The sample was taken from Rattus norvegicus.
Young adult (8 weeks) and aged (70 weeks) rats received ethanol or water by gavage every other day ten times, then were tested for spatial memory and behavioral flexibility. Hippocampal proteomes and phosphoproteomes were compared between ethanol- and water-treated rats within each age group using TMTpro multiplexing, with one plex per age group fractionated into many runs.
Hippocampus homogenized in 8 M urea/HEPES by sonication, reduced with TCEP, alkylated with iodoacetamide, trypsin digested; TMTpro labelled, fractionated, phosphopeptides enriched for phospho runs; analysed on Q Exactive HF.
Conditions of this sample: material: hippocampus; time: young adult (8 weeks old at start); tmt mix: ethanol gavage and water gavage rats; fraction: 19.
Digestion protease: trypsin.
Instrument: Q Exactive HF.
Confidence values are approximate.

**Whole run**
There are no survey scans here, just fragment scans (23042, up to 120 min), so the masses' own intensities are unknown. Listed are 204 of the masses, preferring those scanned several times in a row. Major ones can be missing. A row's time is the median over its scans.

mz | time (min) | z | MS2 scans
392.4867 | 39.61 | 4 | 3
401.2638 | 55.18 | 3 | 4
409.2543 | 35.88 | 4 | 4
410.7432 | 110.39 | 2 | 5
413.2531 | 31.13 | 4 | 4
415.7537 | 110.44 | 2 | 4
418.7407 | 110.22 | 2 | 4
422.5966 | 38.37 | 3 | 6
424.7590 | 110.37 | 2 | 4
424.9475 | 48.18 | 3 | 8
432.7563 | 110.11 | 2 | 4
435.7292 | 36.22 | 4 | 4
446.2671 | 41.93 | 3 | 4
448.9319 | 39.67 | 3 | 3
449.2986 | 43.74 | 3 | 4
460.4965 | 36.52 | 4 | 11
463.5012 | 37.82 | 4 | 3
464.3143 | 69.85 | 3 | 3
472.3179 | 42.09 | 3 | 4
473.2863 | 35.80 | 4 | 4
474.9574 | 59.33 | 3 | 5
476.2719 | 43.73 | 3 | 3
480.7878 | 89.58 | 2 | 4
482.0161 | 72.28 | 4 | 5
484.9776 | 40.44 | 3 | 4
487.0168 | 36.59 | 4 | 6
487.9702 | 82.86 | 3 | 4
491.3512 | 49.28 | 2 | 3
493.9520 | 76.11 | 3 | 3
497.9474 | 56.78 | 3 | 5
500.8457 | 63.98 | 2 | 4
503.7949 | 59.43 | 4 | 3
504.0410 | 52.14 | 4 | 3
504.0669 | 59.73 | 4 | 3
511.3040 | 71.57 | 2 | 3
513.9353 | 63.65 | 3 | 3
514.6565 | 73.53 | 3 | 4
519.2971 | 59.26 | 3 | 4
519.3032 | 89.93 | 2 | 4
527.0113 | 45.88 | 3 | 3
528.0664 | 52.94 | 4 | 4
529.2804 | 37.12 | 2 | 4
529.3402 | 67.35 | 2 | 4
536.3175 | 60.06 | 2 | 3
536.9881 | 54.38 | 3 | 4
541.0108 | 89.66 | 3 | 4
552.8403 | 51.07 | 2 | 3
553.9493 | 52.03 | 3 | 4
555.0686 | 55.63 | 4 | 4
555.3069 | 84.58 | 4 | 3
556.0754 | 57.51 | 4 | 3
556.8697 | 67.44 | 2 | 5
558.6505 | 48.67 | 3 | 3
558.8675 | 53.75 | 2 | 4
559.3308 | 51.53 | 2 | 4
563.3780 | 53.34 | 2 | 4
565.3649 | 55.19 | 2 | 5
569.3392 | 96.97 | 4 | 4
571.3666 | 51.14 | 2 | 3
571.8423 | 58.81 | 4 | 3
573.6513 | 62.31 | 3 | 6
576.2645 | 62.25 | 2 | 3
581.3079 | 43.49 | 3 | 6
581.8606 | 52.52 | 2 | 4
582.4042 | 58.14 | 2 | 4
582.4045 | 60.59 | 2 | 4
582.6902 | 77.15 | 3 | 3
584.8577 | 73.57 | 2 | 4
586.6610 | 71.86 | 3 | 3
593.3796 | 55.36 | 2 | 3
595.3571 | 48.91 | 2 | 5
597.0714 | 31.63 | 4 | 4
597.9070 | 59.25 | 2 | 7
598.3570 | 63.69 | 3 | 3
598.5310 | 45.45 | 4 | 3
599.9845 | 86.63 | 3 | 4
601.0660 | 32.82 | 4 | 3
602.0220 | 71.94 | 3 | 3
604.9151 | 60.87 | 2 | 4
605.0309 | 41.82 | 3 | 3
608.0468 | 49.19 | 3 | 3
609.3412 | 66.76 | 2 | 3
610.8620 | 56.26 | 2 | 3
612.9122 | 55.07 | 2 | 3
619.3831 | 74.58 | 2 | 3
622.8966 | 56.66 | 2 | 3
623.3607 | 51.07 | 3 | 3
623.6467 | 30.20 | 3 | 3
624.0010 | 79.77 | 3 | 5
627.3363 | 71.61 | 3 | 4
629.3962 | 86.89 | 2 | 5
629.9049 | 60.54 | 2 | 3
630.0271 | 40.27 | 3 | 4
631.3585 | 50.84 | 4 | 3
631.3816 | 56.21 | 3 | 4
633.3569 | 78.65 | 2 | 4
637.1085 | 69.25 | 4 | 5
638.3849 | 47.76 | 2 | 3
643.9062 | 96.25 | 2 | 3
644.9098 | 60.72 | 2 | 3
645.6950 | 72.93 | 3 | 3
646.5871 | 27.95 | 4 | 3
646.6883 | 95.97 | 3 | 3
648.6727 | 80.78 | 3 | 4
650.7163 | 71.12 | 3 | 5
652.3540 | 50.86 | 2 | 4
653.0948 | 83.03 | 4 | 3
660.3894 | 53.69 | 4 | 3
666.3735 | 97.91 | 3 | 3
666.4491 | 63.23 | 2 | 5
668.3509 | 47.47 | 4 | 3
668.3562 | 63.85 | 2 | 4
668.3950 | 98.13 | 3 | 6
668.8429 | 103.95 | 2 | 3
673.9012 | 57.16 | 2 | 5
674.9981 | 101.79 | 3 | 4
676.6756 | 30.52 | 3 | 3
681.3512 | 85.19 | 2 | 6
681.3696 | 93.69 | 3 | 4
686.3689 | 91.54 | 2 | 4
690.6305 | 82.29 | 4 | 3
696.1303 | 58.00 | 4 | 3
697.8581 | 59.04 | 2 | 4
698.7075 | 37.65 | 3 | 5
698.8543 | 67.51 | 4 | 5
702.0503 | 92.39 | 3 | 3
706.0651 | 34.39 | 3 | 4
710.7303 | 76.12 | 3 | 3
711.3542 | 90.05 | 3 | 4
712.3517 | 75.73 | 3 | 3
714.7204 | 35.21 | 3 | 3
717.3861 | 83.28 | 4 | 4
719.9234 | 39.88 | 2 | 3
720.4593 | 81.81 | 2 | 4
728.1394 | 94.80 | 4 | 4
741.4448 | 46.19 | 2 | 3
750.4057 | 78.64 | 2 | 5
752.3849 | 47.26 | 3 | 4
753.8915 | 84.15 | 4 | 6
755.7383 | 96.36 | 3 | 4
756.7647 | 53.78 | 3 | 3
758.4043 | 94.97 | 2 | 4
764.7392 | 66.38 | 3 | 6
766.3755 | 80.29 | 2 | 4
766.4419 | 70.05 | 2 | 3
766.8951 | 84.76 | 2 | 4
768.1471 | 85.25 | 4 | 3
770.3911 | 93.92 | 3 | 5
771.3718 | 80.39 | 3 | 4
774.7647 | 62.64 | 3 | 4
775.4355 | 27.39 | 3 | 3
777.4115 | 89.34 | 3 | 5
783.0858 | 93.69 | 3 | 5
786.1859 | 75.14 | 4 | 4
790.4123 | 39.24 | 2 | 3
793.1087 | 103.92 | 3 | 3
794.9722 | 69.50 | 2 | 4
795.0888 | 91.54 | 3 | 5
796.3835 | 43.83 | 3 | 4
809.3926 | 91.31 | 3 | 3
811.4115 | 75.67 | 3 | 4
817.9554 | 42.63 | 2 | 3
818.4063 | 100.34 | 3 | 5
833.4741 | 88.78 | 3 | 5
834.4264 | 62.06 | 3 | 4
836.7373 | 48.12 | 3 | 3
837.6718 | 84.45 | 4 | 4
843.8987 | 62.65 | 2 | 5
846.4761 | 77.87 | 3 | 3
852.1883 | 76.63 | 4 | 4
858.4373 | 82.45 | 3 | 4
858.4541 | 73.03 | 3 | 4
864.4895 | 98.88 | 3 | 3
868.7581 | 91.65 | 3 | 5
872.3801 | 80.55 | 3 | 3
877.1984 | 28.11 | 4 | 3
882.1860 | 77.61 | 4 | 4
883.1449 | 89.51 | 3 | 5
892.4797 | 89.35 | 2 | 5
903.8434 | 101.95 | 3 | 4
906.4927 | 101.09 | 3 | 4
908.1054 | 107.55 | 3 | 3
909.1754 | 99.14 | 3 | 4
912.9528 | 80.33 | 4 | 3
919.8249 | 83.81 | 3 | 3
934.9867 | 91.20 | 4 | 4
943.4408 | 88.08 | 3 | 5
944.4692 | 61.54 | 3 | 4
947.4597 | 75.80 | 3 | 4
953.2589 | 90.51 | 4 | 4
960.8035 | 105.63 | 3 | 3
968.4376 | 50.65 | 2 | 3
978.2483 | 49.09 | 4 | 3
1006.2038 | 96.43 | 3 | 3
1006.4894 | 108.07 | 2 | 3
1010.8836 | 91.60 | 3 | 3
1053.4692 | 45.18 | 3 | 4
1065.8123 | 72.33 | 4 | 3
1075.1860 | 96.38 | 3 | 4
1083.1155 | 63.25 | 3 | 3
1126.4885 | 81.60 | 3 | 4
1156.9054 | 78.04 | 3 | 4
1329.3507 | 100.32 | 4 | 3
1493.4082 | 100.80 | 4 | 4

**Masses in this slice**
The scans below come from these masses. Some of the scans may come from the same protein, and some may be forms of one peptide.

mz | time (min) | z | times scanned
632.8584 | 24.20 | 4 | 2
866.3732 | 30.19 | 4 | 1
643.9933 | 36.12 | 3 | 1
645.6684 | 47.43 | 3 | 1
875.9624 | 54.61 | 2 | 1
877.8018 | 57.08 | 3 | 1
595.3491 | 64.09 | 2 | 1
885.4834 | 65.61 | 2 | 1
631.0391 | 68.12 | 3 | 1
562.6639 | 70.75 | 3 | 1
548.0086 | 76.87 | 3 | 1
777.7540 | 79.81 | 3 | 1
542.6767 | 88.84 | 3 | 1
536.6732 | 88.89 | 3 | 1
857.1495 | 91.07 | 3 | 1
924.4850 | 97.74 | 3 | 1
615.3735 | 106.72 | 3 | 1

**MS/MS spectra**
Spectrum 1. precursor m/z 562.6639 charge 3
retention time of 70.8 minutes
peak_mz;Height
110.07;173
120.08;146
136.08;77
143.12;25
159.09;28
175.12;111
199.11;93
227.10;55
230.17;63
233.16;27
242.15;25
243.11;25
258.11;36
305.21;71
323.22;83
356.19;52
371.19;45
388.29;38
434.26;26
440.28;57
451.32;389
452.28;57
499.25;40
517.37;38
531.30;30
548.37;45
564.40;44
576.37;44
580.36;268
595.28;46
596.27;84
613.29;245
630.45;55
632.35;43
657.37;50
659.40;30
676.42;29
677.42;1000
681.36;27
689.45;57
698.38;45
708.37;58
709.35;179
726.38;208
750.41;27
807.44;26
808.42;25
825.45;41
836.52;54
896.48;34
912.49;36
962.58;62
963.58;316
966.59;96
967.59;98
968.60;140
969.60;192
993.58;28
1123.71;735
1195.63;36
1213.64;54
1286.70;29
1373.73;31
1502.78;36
Ion assignments: 451.32 = y1; 580.36 = y2; 677.42 = y3; 258.11 = b2; 371.19 = b3; 499.25 = b4; 613.29 = b5; 726.38 = b6; 825.45 = b7; 896.48 = b8; 659.40 = y3-H2O; 595.28 = b5-H2O; 596.27 = b5-NH3; 708.37 = b6-H2O; 709.35 = b6-NH3; 807.44 = b7-H2O; 808.42 = b7-NH3; 698.38 = a6; 199.11 = int PE-CO; 227.10 = int PE; 242.15 = int LQ; 243.11 = int QN; 356.19 = int LQN; 305.21 = tag ion
Peptide: QELQNLVAIPEK[TMTpro] [99%]
Protein: bMERB domain-containing protein 1 (Bmerb1, Q5FVJ5)

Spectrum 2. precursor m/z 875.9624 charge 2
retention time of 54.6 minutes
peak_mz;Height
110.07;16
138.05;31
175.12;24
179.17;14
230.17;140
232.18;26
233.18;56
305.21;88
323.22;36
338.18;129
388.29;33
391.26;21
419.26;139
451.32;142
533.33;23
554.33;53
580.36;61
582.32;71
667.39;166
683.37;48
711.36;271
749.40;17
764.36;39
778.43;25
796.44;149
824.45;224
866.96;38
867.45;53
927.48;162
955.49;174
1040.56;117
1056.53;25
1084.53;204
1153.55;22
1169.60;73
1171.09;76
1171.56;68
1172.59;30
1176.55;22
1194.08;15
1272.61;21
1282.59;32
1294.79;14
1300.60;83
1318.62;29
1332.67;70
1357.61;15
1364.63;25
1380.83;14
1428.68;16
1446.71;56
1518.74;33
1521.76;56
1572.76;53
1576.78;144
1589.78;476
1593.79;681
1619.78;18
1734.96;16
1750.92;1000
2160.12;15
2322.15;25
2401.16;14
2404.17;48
Ion assignments: 451.32 = y1; 580.36 = y2; 667.39 = y3; 796.44 = y4; 927.48 = y5; 1040.56 = y6; 1169.60 = y7; 1332.67 = y8; 419.26 = b1; 582.32 = b2; 711.36 = b3; 824.45 = b4; 955.49 = b5; 1084.53 = b6; 1171.56 = b7; 1300.60 = b8; 778.43 = y4-H2O; 1153.55 = b7-H2O; 1282.59 = b8-H2O; 391.26 = a1; 554.33 = a2; 683.37 = a3; 1056.53 = a6; 1272.61 = a8; 866.96 = prec-H2O²⁺; 867.45 = prec-NH3²⁺; 1750.92 = prec; 305.21 = tag ion
Peptide: [TMTpro]-NYELMESEK[TMTpro] [99%]
Protein: Erlin-2 (Erlin2, B5DEH2)

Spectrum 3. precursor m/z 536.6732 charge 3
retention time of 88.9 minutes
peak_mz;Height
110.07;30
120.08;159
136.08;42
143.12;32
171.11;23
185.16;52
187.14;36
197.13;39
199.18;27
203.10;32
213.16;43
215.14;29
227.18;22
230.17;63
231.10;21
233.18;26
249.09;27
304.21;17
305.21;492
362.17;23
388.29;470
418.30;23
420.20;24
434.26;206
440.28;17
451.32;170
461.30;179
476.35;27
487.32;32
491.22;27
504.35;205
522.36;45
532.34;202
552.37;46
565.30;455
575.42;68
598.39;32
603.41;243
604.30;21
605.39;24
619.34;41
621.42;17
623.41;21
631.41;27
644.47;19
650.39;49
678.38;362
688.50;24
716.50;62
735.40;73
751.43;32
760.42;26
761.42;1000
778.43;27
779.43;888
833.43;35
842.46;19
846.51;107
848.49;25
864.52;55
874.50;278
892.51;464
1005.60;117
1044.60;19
Ion assignments: none made
Peptide: none found

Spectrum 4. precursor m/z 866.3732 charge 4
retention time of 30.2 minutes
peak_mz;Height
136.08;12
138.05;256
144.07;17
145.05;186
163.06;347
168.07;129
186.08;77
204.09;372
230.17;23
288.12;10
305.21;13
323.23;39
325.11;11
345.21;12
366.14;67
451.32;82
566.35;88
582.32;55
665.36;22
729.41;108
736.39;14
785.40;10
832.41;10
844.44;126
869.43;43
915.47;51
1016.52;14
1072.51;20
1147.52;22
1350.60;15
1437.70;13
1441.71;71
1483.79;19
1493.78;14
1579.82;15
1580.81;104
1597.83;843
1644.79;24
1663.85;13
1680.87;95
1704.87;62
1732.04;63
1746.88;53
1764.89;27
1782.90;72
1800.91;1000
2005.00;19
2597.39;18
Ion assignments: 451.32 = y1; 566.35 = y2; 729.41 = y3; 844.44 = y4; 915.47 = y5; 1016.52 = y6; 582.32 = b2; 869.43 = b5; 1147.52 = b7; 665.36 = b3-H2O; 736.39 = b4-H2O; 138.05 = oxonium HexNAc fragment; 144.07 = oxonium HexNAc fragment; 168.07 = oxonium HexNAc-2H2O; 186.08 = oxonium HexNAc-H2O; 204.09 = oxonium HexNAc; 366.14 = oxonium HexHexNAc; 1597.83 = Y0; 1800.91 = Y1; 288.12 = int TAD; 136.08 = imm. Y; 305.21 = tag ion
Peptide: [TMTpro]-N[Glycan:HexNAc2Hex9]YTADYDK[TMTpro] [90%]
Protein: Erlin-2 (Erlin2, B5DEH2)

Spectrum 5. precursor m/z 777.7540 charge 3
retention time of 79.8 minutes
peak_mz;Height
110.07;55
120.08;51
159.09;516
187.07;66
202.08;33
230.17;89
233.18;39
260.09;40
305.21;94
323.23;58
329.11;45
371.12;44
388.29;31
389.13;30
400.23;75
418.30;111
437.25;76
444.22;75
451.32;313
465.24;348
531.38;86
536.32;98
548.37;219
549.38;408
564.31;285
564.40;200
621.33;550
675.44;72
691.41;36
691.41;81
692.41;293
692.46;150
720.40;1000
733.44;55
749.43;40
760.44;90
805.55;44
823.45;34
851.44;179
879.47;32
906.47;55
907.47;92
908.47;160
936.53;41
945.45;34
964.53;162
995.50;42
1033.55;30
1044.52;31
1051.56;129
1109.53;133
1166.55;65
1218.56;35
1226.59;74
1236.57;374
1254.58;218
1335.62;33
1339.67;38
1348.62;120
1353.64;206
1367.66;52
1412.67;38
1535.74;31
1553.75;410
Ion assignments: 451.32 = y1; 564.40 = y2; 692.46 = y3; 805.55 = y4; 418.30 = b1; 531.38 = b2; 691.41 = b3; 851.44 = b4; 964.53 = b5; 1051.56 = b6; 1412.67 = b9; 675.44 = y3-NH3; 1033.55 = b6-H2O; 823.45 = a4; 936.53 = a5; 305.21 = tag ion
Peptide: [TMTpro]-ILC[Carbamidomethyl]C[Carbamidomethyl]ISC[Carbamidomethyl]NSNIQIK[TMTpro] [99%]
Protein: Nucleoporin 205kDa (Predicted) (Nup205, A6IEN8)

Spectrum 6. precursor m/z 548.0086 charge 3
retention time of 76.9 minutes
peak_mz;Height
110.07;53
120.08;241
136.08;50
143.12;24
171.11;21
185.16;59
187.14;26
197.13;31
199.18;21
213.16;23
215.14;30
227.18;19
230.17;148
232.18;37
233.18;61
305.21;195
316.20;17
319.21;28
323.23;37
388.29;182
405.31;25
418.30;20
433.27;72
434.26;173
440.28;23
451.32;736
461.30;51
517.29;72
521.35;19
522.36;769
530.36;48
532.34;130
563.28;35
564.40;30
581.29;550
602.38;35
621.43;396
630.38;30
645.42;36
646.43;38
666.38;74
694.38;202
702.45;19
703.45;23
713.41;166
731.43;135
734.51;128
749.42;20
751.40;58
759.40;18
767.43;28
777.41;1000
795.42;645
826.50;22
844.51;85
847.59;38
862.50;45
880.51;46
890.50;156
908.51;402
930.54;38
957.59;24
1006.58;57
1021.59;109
Ion assignments: 451.32 = y1; 522.36 = y2; 621.43 = y3; 734.51 = y4; 847.59 = y5; 434.26 = b1; 581.29 = b2; 694.38 = b3; 795.42 = b4; 908.51 = b5; 1021.59 = b6; 517.29 = b2-CH4SO; 563.28 = b2-H2O; 630.38 = b3-CH4SO; 731.43 = b4-CH4SO; 777.41 = b4-H2O; 844.51 = b5-CH4SO; 890.50 = b5-H2O; 957.59 = b6-CH4SO; 666.38 = a3; 767.43 = a4; 880.51 = a5; 143.12 = int VA-CO; 171.11 = int VA; 185.16 = int LV-CO; 187.14 = int IT-CO; 197.13 = int IT-H2O; 199.18 = int LL-CO; 213.16 = int LV; 215.14 = int IT; 227.18 = int LL; 305.21 = tag ion
Peptide: [TMTpro]-EM[Oxidation]ITLLVAK[TMTpro] [99%]
Protein: Calcium-dependent secretion activator 1 (Cadps, Q62717)

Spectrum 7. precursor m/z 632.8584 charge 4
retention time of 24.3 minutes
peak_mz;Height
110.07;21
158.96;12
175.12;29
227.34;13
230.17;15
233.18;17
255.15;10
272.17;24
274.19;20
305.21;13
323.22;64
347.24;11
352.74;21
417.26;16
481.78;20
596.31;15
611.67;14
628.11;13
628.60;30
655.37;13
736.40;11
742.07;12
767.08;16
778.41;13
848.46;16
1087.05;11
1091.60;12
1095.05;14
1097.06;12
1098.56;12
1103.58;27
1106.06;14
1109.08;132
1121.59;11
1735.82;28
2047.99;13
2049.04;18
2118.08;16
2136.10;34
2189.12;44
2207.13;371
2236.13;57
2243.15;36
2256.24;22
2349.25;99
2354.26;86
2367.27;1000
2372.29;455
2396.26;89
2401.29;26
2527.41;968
Ion assignments: 175.12 = y1; 272.17 = y2; 352.74 = y3²⁺; 417.26 = y4²⁺; 481.78 = y5²⁺; 1091.60 = y6; 848.46 = b9²⁺; 255.15 = y2-NH3; 628.60 = prec-NH3⁴⁺; 305.21 = tag ion
Peptide: [TMTpro]-KEEEGQK[TMTpro]EEEK[TMTpro]PR [50%]; K[TMTpro]EEEGQK[TMTpro]EEEK[TMTpro]PR [35%]
Protein: PC4 and SFRS1-interacting protein (Psip1, Q812D1)

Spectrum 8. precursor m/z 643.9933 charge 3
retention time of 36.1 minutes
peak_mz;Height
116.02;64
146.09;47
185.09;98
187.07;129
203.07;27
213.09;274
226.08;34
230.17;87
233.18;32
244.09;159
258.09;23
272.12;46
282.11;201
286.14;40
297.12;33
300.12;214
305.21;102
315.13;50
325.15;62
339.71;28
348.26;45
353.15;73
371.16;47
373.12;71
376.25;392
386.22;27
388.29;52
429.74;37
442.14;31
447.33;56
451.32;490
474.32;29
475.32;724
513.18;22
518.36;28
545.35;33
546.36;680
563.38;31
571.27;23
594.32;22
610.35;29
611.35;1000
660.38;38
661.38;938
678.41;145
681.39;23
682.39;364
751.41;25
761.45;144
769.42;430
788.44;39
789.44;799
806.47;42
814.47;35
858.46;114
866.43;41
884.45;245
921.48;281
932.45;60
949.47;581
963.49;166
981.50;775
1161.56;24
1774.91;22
Ion assignments: 451.32 = y1; 611.35 = y2; 682.39 = y3; 769.42 = y4; 884.45 = y5; 981.50 = y6; 571.27 = y7²⁺; 376.25 = b1; 475.32 = b2; 546.36 = b3; 661.38 = b4; 789.44 = b5; 949.47 = b6; 1161.56 = b8; 594.32 = y2-NH3; 751.41 = y4-H2O; 866.43 = y5-H2O; 963.49 = y6-H2O; 932.45 = b6-NH3; 348.26 = a1; 447.33 = a2; 518.36 = a3; 761.45 = a5; 921.48 = a6; 185.09 = int PD-CO; 187.07 = int AD; 203.07 = int DS; 213.09 = int PD; 244.09 = int DQ; 258.09 = int C[Carbamidomethyl]P; 282.11 = int PDS-H2O; 286.14 = int VAD; 300.12 = int PDS; 315.13 = int ADQ; 371.16 = int PDSA; 373.12 = int C[Carbamidomethyl]PD; 305.21 = tag ion
Peptide: [TMTpro]-AVADQC[Carbamidomethyl]PDSAC[Carbamidomethyl]K[TMTpro] [99%]
Protein: Catenin alpha-2 (Ctnna2, A0ABK0LFY4)

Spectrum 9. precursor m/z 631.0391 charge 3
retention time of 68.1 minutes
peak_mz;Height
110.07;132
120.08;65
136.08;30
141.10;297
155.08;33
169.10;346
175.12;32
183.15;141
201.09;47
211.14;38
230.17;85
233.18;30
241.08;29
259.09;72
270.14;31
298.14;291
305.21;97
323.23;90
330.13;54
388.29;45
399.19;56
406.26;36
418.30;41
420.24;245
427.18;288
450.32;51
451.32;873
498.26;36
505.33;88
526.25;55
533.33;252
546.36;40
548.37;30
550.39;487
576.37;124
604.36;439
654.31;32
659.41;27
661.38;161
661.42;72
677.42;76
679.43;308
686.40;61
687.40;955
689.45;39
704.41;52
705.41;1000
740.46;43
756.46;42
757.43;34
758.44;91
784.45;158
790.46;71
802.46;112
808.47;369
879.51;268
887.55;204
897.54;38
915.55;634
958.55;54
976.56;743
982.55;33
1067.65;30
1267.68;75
Ion assignments: 451.32 = y1; 550.39 = y2; 679.43 = y3; 808.47 = y4; 879.51 = y5; 976.56 = y6; 420.24 = b1; 533.33 = b2; 604.36 = b3; 705.41 = b4; 802.46 = b5; 915.55 = b6; 661.42 = y3-H2O; 790.46 = y4-H2O; 958.55 = y6-H2O; 687.40 = b4-H2O; 784.45 = b5-H2O; 897.54 = b6-H2O; 505.33 = a2; 576.37 = a3; 677.42 = a4; 887.55 = a6; 141.10 = int PA-CO; 169.10 = int PA; 183.15 = int PI-CO; 201.09 = int AE; 211.14 = int PI; 241.08 = int EE-H2O; 259.09 = int EE; 270.14 = int ATP; 298.14 = int PAE; 330.13 = int AEE; 427.18 = int PAEE; 526.25 = int PAEEV; 305.21 = tag ion
Peptide: [TMTpro]-DIATPIPAEEVK[TMTpro] [99%]
Protein: a variant or close relative of Calcium-dependent secretion activator 1 (Cadps, Q62717)

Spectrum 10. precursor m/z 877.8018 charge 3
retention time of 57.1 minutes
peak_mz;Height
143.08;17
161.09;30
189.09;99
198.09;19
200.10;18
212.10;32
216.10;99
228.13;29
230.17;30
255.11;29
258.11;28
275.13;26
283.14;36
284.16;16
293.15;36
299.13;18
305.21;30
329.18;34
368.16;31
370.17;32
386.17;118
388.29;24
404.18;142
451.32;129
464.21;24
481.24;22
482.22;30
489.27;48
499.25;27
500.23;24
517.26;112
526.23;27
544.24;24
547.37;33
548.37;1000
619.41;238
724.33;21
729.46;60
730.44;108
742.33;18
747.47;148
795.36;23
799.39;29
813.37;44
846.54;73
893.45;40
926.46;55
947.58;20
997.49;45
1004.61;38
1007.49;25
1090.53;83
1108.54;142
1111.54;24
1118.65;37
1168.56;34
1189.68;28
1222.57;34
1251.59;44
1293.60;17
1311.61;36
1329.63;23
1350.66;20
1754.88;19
Ion assignments: 451.32 = y1; 548.37 = y2; 619.41 = y3; 747.47 = y4; 846.54 = y5; 947.58 = y6; 1004.61 = y7; 1118.65 = y8; 1189.68 = y9; 189.09 = b2; 404.18 = b4; 517.26 = b5; 799.39 = b8; 1329.63 = b14; 729.46 = y4-H2O; 730.44 = y4-NH3; 258.11 = b3-H2O; 386.17 = b4-H2O; 499.25 = b5-H2O; 500.23 = b5-NH3; 1311.61 = b14-H2O; 161.09 = a2; 489.27 = a5; 198.09 = int SQ-H2O; 200.10 = int QA; 212.10 = int PN; 216.10 = int SQ; 228.13 = int VQ; 283.14 = int PNA; 329.18 = int SQI; 370.17 = int PNAS; 544.24 = int PNASSS; 305.21 = tag ion
Peptide: STSQIPNASSSPTALANGTVQAPK[TMTpro] [99%]
Protein: 1-acylglycerol-3-phosphate O-acyltransferase 7 (Lysophosphatidic acid acyltransferase, eta) (Predicted) (Lpcat4, A6HP43)

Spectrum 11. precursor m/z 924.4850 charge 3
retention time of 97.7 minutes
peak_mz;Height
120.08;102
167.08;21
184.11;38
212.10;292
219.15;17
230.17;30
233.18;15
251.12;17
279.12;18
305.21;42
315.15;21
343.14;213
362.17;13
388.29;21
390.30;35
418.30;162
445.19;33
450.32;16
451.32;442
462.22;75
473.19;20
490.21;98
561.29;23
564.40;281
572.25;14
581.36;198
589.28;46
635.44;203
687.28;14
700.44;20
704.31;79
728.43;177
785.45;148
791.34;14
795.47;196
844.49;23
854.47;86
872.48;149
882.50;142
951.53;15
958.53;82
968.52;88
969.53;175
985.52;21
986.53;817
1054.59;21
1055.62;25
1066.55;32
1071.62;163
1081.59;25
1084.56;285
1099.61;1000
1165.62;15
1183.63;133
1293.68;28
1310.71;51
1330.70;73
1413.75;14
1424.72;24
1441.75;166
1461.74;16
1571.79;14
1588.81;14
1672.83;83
Ion assignments: 451.32 = y1; 564.40 = y2; 635.44 = y3; 795.47 = y4; 882.50 = y5; 969.53 = y6; 1084.56 = y7; 1183.63 = y8; 1330.70 = y9; 1461.74 = y10; 1672.83 = y12; 418.30 = b1; 581.36 = b2; 728.43 = b3; 785.45 = b4; 872.48 = b5; 986.53 = b6; 1099.61 = b7; 1310.71 = b9; 1441.75 = b10; 1588.81 = b11; 951.53 = y6-H2O; 1066.55 = y7-H2O; 1165.62 = y8-H2O; 854.47 = b5-H2O; 968.52 = b6-H2O; 1081.59 = b7-H2O; 1293.68 = b9-NH3; 1424.72 = b10-NH3; 1571.79 = b11-NH3; 390.30 = a1; 700.44 = a3; 844.49 = a5; 958.53 = a6; 1071.62 = a7; 1413.75 = a10; 184.11 = int PN-CO; 212.10 = int PN; 251.12 = int MF-CO; 279.12 = int MF; 343.14 = int PNM; 362.17 = int FVD; 490.21 = int PNMF; 589.28 = int PNMFV; 704.31 = int PNMFVD; 120.08 = imm. F; 305.21 = tag ion
Peptide: [TMTpro]-IYFGSNIPNMFVDSSC[Carbamidomethyl]ALK[TMTpro] [99%]
Protein: a variant or close relative of Erlin-2 (Erlin2, B5DEH2)

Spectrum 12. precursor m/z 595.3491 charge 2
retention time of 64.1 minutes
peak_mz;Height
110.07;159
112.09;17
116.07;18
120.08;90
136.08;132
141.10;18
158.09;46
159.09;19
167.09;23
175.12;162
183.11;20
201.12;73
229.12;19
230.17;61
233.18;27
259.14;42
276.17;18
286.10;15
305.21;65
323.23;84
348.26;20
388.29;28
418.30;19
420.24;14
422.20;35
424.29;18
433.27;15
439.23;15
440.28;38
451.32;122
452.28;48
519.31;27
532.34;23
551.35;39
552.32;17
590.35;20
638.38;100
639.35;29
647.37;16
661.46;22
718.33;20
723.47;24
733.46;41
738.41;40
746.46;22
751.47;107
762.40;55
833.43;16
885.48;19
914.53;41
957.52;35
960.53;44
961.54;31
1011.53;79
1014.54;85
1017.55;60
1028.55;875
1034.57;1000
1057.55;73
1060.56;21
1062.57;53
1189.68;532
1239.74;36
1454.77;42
Ion assignments: 175.12 = y1; 276.17 = y2; 439.23 = y3; 552.32 = y4; 639.35 = y5; 738.41 = y6; 452.28 = b1; 551.35 = b2; 638.38 = b3; 751.47 = b4; 914.53 = b5; 158.09 = y1-NH3; 259.14 = y2-NH3; 422.20 = y3-NH3; 733.46 = b4-H2O; 424.29 = a1; 723.47 = a4; 112.09 = imm. R-NH3; 120.08 = imm. F; 136.08 = imm. Y; 305.21 = tag ion
Peptide: [TMTpro]-FVSLYTR [99%]
Protein: Thyroid hormone receptor interactor 4 (Trip4, A0ABK0LWZ7)

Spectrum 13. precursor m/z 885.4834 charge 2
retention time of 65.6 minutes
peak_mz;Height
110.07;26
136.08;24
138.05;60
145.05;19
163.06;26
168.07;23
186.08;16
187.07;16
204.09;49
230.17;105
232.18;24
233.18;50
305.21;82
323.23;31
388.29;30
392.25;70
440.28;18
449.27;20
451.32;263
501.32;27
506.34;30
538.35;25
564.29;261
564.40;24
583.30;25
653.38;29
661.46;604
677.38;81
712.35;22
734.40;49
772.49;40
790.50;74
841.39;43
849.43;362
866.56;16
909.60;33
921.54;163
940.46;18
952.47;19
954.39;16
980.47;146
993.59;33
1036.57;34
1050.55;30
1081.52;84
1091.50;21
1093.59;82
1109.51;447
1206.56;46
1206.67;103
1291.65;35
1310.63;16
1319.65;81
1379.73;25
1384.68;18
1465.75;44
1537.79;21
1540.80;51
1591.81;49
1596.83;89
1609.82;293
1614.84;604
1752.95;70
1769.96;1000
Ion assignments: 451.32 = y1; 564.40 = y2; 661.46 = y3; 790.50 = y4; 921.54 = y5; 1036.57 = y6; 1093.59 = y7; 1206.67 = y8; 392.25 = b1; 449.27 = b2; 564.29 = b3; 677.38 = b4; 734.40 = b5; 849.43 = b6; 980.47 = b7; 1109.51 = b8; 1206.56 = b9; 1319.65 = b10; 772.49 = y4-H2O; 1091.50 = b8-H2O; 952.47 = a7; 1081.52 = a8; 1291.65 = a10; 1769.96 = prec; 305.21 = tag ion
Peptide: [TMTpro]-SGDLGDMEPLK[TMTpro] [99%]
Protein: Catenin delta 1 (Ctnnd1, A0ABK0LIE1)

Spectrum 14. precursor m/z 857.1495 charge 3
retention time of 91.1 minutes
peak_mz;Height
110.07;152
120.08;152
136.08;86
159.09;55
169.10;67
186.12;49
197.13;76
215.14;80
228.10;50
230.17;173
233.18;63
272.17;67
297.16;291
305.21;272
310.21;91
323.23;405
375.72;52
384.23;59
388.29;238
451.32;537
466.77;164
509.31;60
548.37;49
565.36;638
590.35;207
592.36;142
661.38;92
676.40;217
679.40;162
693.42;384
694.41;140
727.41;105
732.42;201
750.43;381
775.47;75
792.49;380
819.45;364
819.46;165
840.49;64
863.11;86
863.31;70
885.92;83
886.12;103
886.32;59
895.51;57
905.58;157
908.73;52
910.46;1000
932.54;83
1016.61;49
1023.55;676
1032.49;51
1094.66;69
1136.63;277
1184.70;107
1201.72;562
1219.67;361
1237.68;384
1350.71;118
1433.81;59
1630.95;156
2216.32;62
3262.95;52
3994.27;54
Ion assignments: 451.32 = y1; 565.36 = y2; 693.42 = y3; 792.49 = y4; 905.58 = y5; 1201.72 = y8; 1433.81 = y10; 592.36 = b3; 679.40 = b4; 750.43 = b5; 910.46 = b6; 1023.55 = b7; 1136.63 = b8; 1237.68 = b9; 676.40 = y3-NH3; 775.47 = y4-NH3; 1016.61 = y6-NH3; 1184.70 = y8-NH3; 661.38 = b4-H2O; 732.42 = b5-H2O; 1219.67 = b9-H2O; 1350.71 = b10-H2O; 169.10 = int PA; 197.13 = int IT-H2O; 215.14 = int IT; 297.16 = int PAQ; 509.31 = int PAQLV; 305.21 = tag ion
Peptide: [TMTpro]-SSLSAC[Carbamidomethyl]IITMPAQLVQNK[TMTpro] [99%]
Protein: Elongator complex protein 4 (Elp4, F1M086)

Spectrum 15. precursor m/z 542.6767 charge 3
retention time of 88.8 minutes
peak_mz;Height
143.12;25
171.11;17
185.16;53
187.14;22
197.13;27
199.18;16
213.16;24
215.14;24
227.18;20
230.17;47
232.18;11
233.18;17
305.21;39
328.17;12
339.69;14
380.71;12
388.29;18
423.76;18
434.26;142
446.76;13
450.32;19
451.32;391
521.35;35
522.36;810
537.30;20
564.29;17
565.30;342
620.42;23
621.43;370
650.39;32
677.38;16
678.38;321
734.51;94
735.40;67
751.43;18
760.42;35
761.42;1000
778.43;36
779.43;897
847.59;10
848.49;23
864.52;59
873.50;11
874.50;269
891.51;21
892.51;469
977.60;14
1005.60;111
Relative to scan 6, this peptide measures about 16.00 Da lighter. The peaks in common include that scan's b1, y1, y2, y3, y4 and y5. Shifted by that mass: that scan's b2 to 565.30, b3 to 678.38, b4 to 779.43, b5 to 892.51, b6 to 1005.60.
Ion assignments: 451.32 = y1; 522.36 = y2; 621.43 = y3; 734.51 = y4; 847.59 = y5; 434.26 = b1; 565.30 = b2; 678.38 = b3; 779.43 = b4; 892.51 = b5; 1005.60 = b6; 761.42 = b4-H2O; 874.50 = b5-H2O; 537.30 = a2; 650.39 = a3; 751.43 = a4; 864.52 = a5; 977.60 = a6; 143.12 = int VA-CO; 171.11 = int VA; 185.16 = int LV-CO; 187.14 = int IT-CO; 197.13 = int IT-H2O; 199.18 = int LL-CO; 213.16 = int LV; 215.14 = int IT; 227.18 = int LL; 305.21 = tag ion
Peptide: [TMTpro]-EMITLLVAK[TMTpro] [99%]
Protein: Calcium-dependent secretion activator 1 (Cadps, Q62717)

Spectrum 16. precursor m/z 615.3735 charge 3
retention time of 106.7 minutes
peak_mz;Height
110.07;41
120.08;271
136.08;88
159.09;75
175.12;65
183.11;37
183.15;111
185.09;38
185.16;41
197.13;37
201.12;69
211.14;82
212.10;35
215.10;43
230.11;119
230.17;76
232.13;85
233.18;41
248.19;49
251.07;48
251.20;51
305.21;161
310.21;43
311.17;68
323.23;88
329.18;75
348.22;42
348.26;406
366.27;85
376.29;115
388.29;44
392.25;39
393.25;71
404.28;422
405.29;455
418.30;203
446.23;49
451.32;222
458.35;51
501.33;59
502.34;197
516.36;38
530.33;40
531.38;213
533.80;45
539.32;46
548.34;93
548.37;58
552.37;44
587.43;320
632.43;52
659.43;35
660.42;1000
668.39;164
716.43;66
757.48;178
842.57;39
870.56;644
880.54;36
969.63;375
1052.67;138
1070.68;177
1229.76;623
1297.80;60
Ion assignments: 232.13 = y2; 418.30 = b1; 531.38 = b2; 660.42 = b3; 757.48 = b4; 870.56 = b5; 969.63 = b6; 1070.68 = b7; 1297.80 = b9; 215.10 = y2-NH3; 1052.67 = b7-H2O; 632.43 = a3; 842.57 = a5; 310.21 = int PLV; 311.17 = int VTQ-H2O; 329.18 = int VTQ; 539.32 = int PLVTQ; 305.21 = tag ion
Peptide: [TMTpro]-LLEPLVTQVTTLVN [99%]
Protein: Catenin alpha-2 (Ctnna2, A0ABK0LFY4)

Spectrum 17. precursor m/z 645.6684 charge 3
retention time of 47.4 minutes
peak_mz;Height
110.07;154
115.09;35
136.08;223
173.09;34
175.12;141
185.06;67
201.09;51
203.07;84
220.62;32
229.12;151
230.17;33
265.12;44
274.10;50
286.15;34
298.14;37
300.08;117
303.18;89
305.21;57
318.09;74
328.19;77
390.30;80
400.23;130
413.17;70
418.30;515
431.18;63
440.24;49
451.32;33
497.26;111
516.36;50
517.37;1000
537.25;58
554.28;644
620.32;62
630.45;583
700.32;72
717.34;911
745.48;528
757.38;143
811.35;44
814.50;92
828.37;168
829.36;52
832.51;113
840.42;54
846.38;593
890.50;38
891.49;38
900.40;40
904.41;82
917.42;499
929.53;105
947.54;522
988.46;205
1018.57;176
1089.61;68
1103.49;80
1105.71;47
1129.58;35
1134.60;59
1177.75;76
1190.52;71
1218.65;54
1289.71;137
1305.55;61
Ion assignments: 175.12 = y1; 303.18 = y2; 440.24 = y3; 220.62 = y3²⁺; 497.26 = y4; 554.28 = y5; 717.34 = y6; 846.38 = y7; 917.42 = y8; 988.46 = y9; 1103.49 = y10; 1190.52 = y11; 1305.55 = y12; 418.30 = b1; 517.37 = b2; 630.45 = b3; 745.48 = b4; 832.51 = b5; 947.54 = b6; 1018.57 = b7; 1089.61 = b8; 1218.65 = b9; 286.15 = y2-NH3; 537.25 = y5-NH3; 700.32 = y6-NH3; 828.37 = y7-H2O; 829.36 = y7-NH3; 900.40 = y8-NH3; 814.50 = b5-H2O; 929.53 = b6-H2O; 390.30 = a1; 173.09 = int AE-CO; 185.06 = int DS-H2O; 201.09 = int AE; 203.07 = int DS; 229.12 = int LD; 274.10 = int SDA; 300.08 = int DSD-H2O; 318.09 = int DSD; 328.19 = int VLD; 431.18 = int LDSD; 110.07 = imm. H; 136.08 = imm. Y; 305.21 = tag ion
Peptide: [TMTpro]-IVLDSDAAEYGGHQR [99%]
Protein: 1,4-alpha-glucan branching enzyme (Gbe1, A0A0G2JTB2)

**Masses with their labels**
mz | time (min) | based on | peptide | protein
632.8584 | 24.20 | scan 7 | [TMTpro]-KEEEGQK[TMTpro]EEEK[TMTpro]PR (site uncertain) | Psip1
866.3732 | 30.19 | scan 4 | [TMTpro]-N[Glycan:HexNAc2Hex9]YTADYDK[TMTpro] | Erlin2
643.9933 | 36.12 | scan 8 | [TMTpro]-AVADQC[Carbamidomethyl]PDSAC[Carbamidomethyl]K[TMTpro] | Ctnna2
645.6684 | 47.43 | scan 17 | [TMTpro]-IVLDSDAAEYGGHQR | Gbe1
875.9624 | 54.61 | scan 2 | [TMTpro]-NYELMESEK[TMTpro] | Erlin2
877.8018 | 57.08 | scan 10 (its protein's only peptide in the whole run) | STSQIPNASSSPTALANGTVQAPK[TMTpro] | Lpcat4 (rests on one peptide)
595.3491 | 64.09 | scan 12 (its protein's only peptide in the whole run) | [TMTpro]-FVSLYTR | Trip4 (rests on one peptide)
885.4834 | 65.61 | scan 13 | [TMTpro]-SGDLGDMEPLK[TMTpro] | Ctnnd1
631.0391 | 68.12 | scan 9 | [TMTpro]-DIATPIPAEEVK[TMTpro] | a variant or close relative of Cadps
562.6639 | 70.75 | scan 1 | QELQNLVAIPEK[TMTpro] | Bmerb1
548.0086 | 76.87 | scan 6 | [TMTpro]-EM[Oxidation]ITLLVAK[TMTpro] | Cadps
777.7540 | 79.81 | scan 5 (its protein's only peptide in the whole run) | [TMTpro]-ILC[Carbamidomethyl]C[Carbamidomethyl]ISC[Carbamidomethyl]NSNIQIK[TMTpro] | Nup205 (rests on one peptide)
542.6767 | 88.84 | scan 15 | [TMTpro]-EMITLLVAK[TMTpro] | Cadps
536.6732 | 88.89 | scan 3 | no label | -
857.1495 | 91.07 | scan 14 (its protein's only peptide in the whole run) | [TMTpro]-SSLSAC[Carbamidomethyl]IITMPAQLVQNK[TMTpro] | Elp4 (rests on one peptide)
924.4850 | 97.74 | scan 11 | [TMTpro]-IYFGSNIPNMFVDSSC[Carbamidomethyl]ALK[TMTpro] | a variant or close relative of Erlin2
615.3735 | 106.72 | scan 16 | [TMTpro]-LLEPLVTQVTTLVN | Ctnna2

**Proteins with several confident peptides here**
- Scans 2, 4 and 11: 3 peptides of Erlin-2 (Erlin2, B5DEH2) or of its close relatives.
- Scans 6, 9 and 15: 2 peptides of Calcium-dependent secretion activator 1 (Cadps, Q62717) or of its close relatives.
- Scans 8 and 16: 2 peptides of Catenin alpha-2 (Ctnna2, A0ABK0LFY4). These scans cover residues 40-53 and 774-785 of its 966 residues.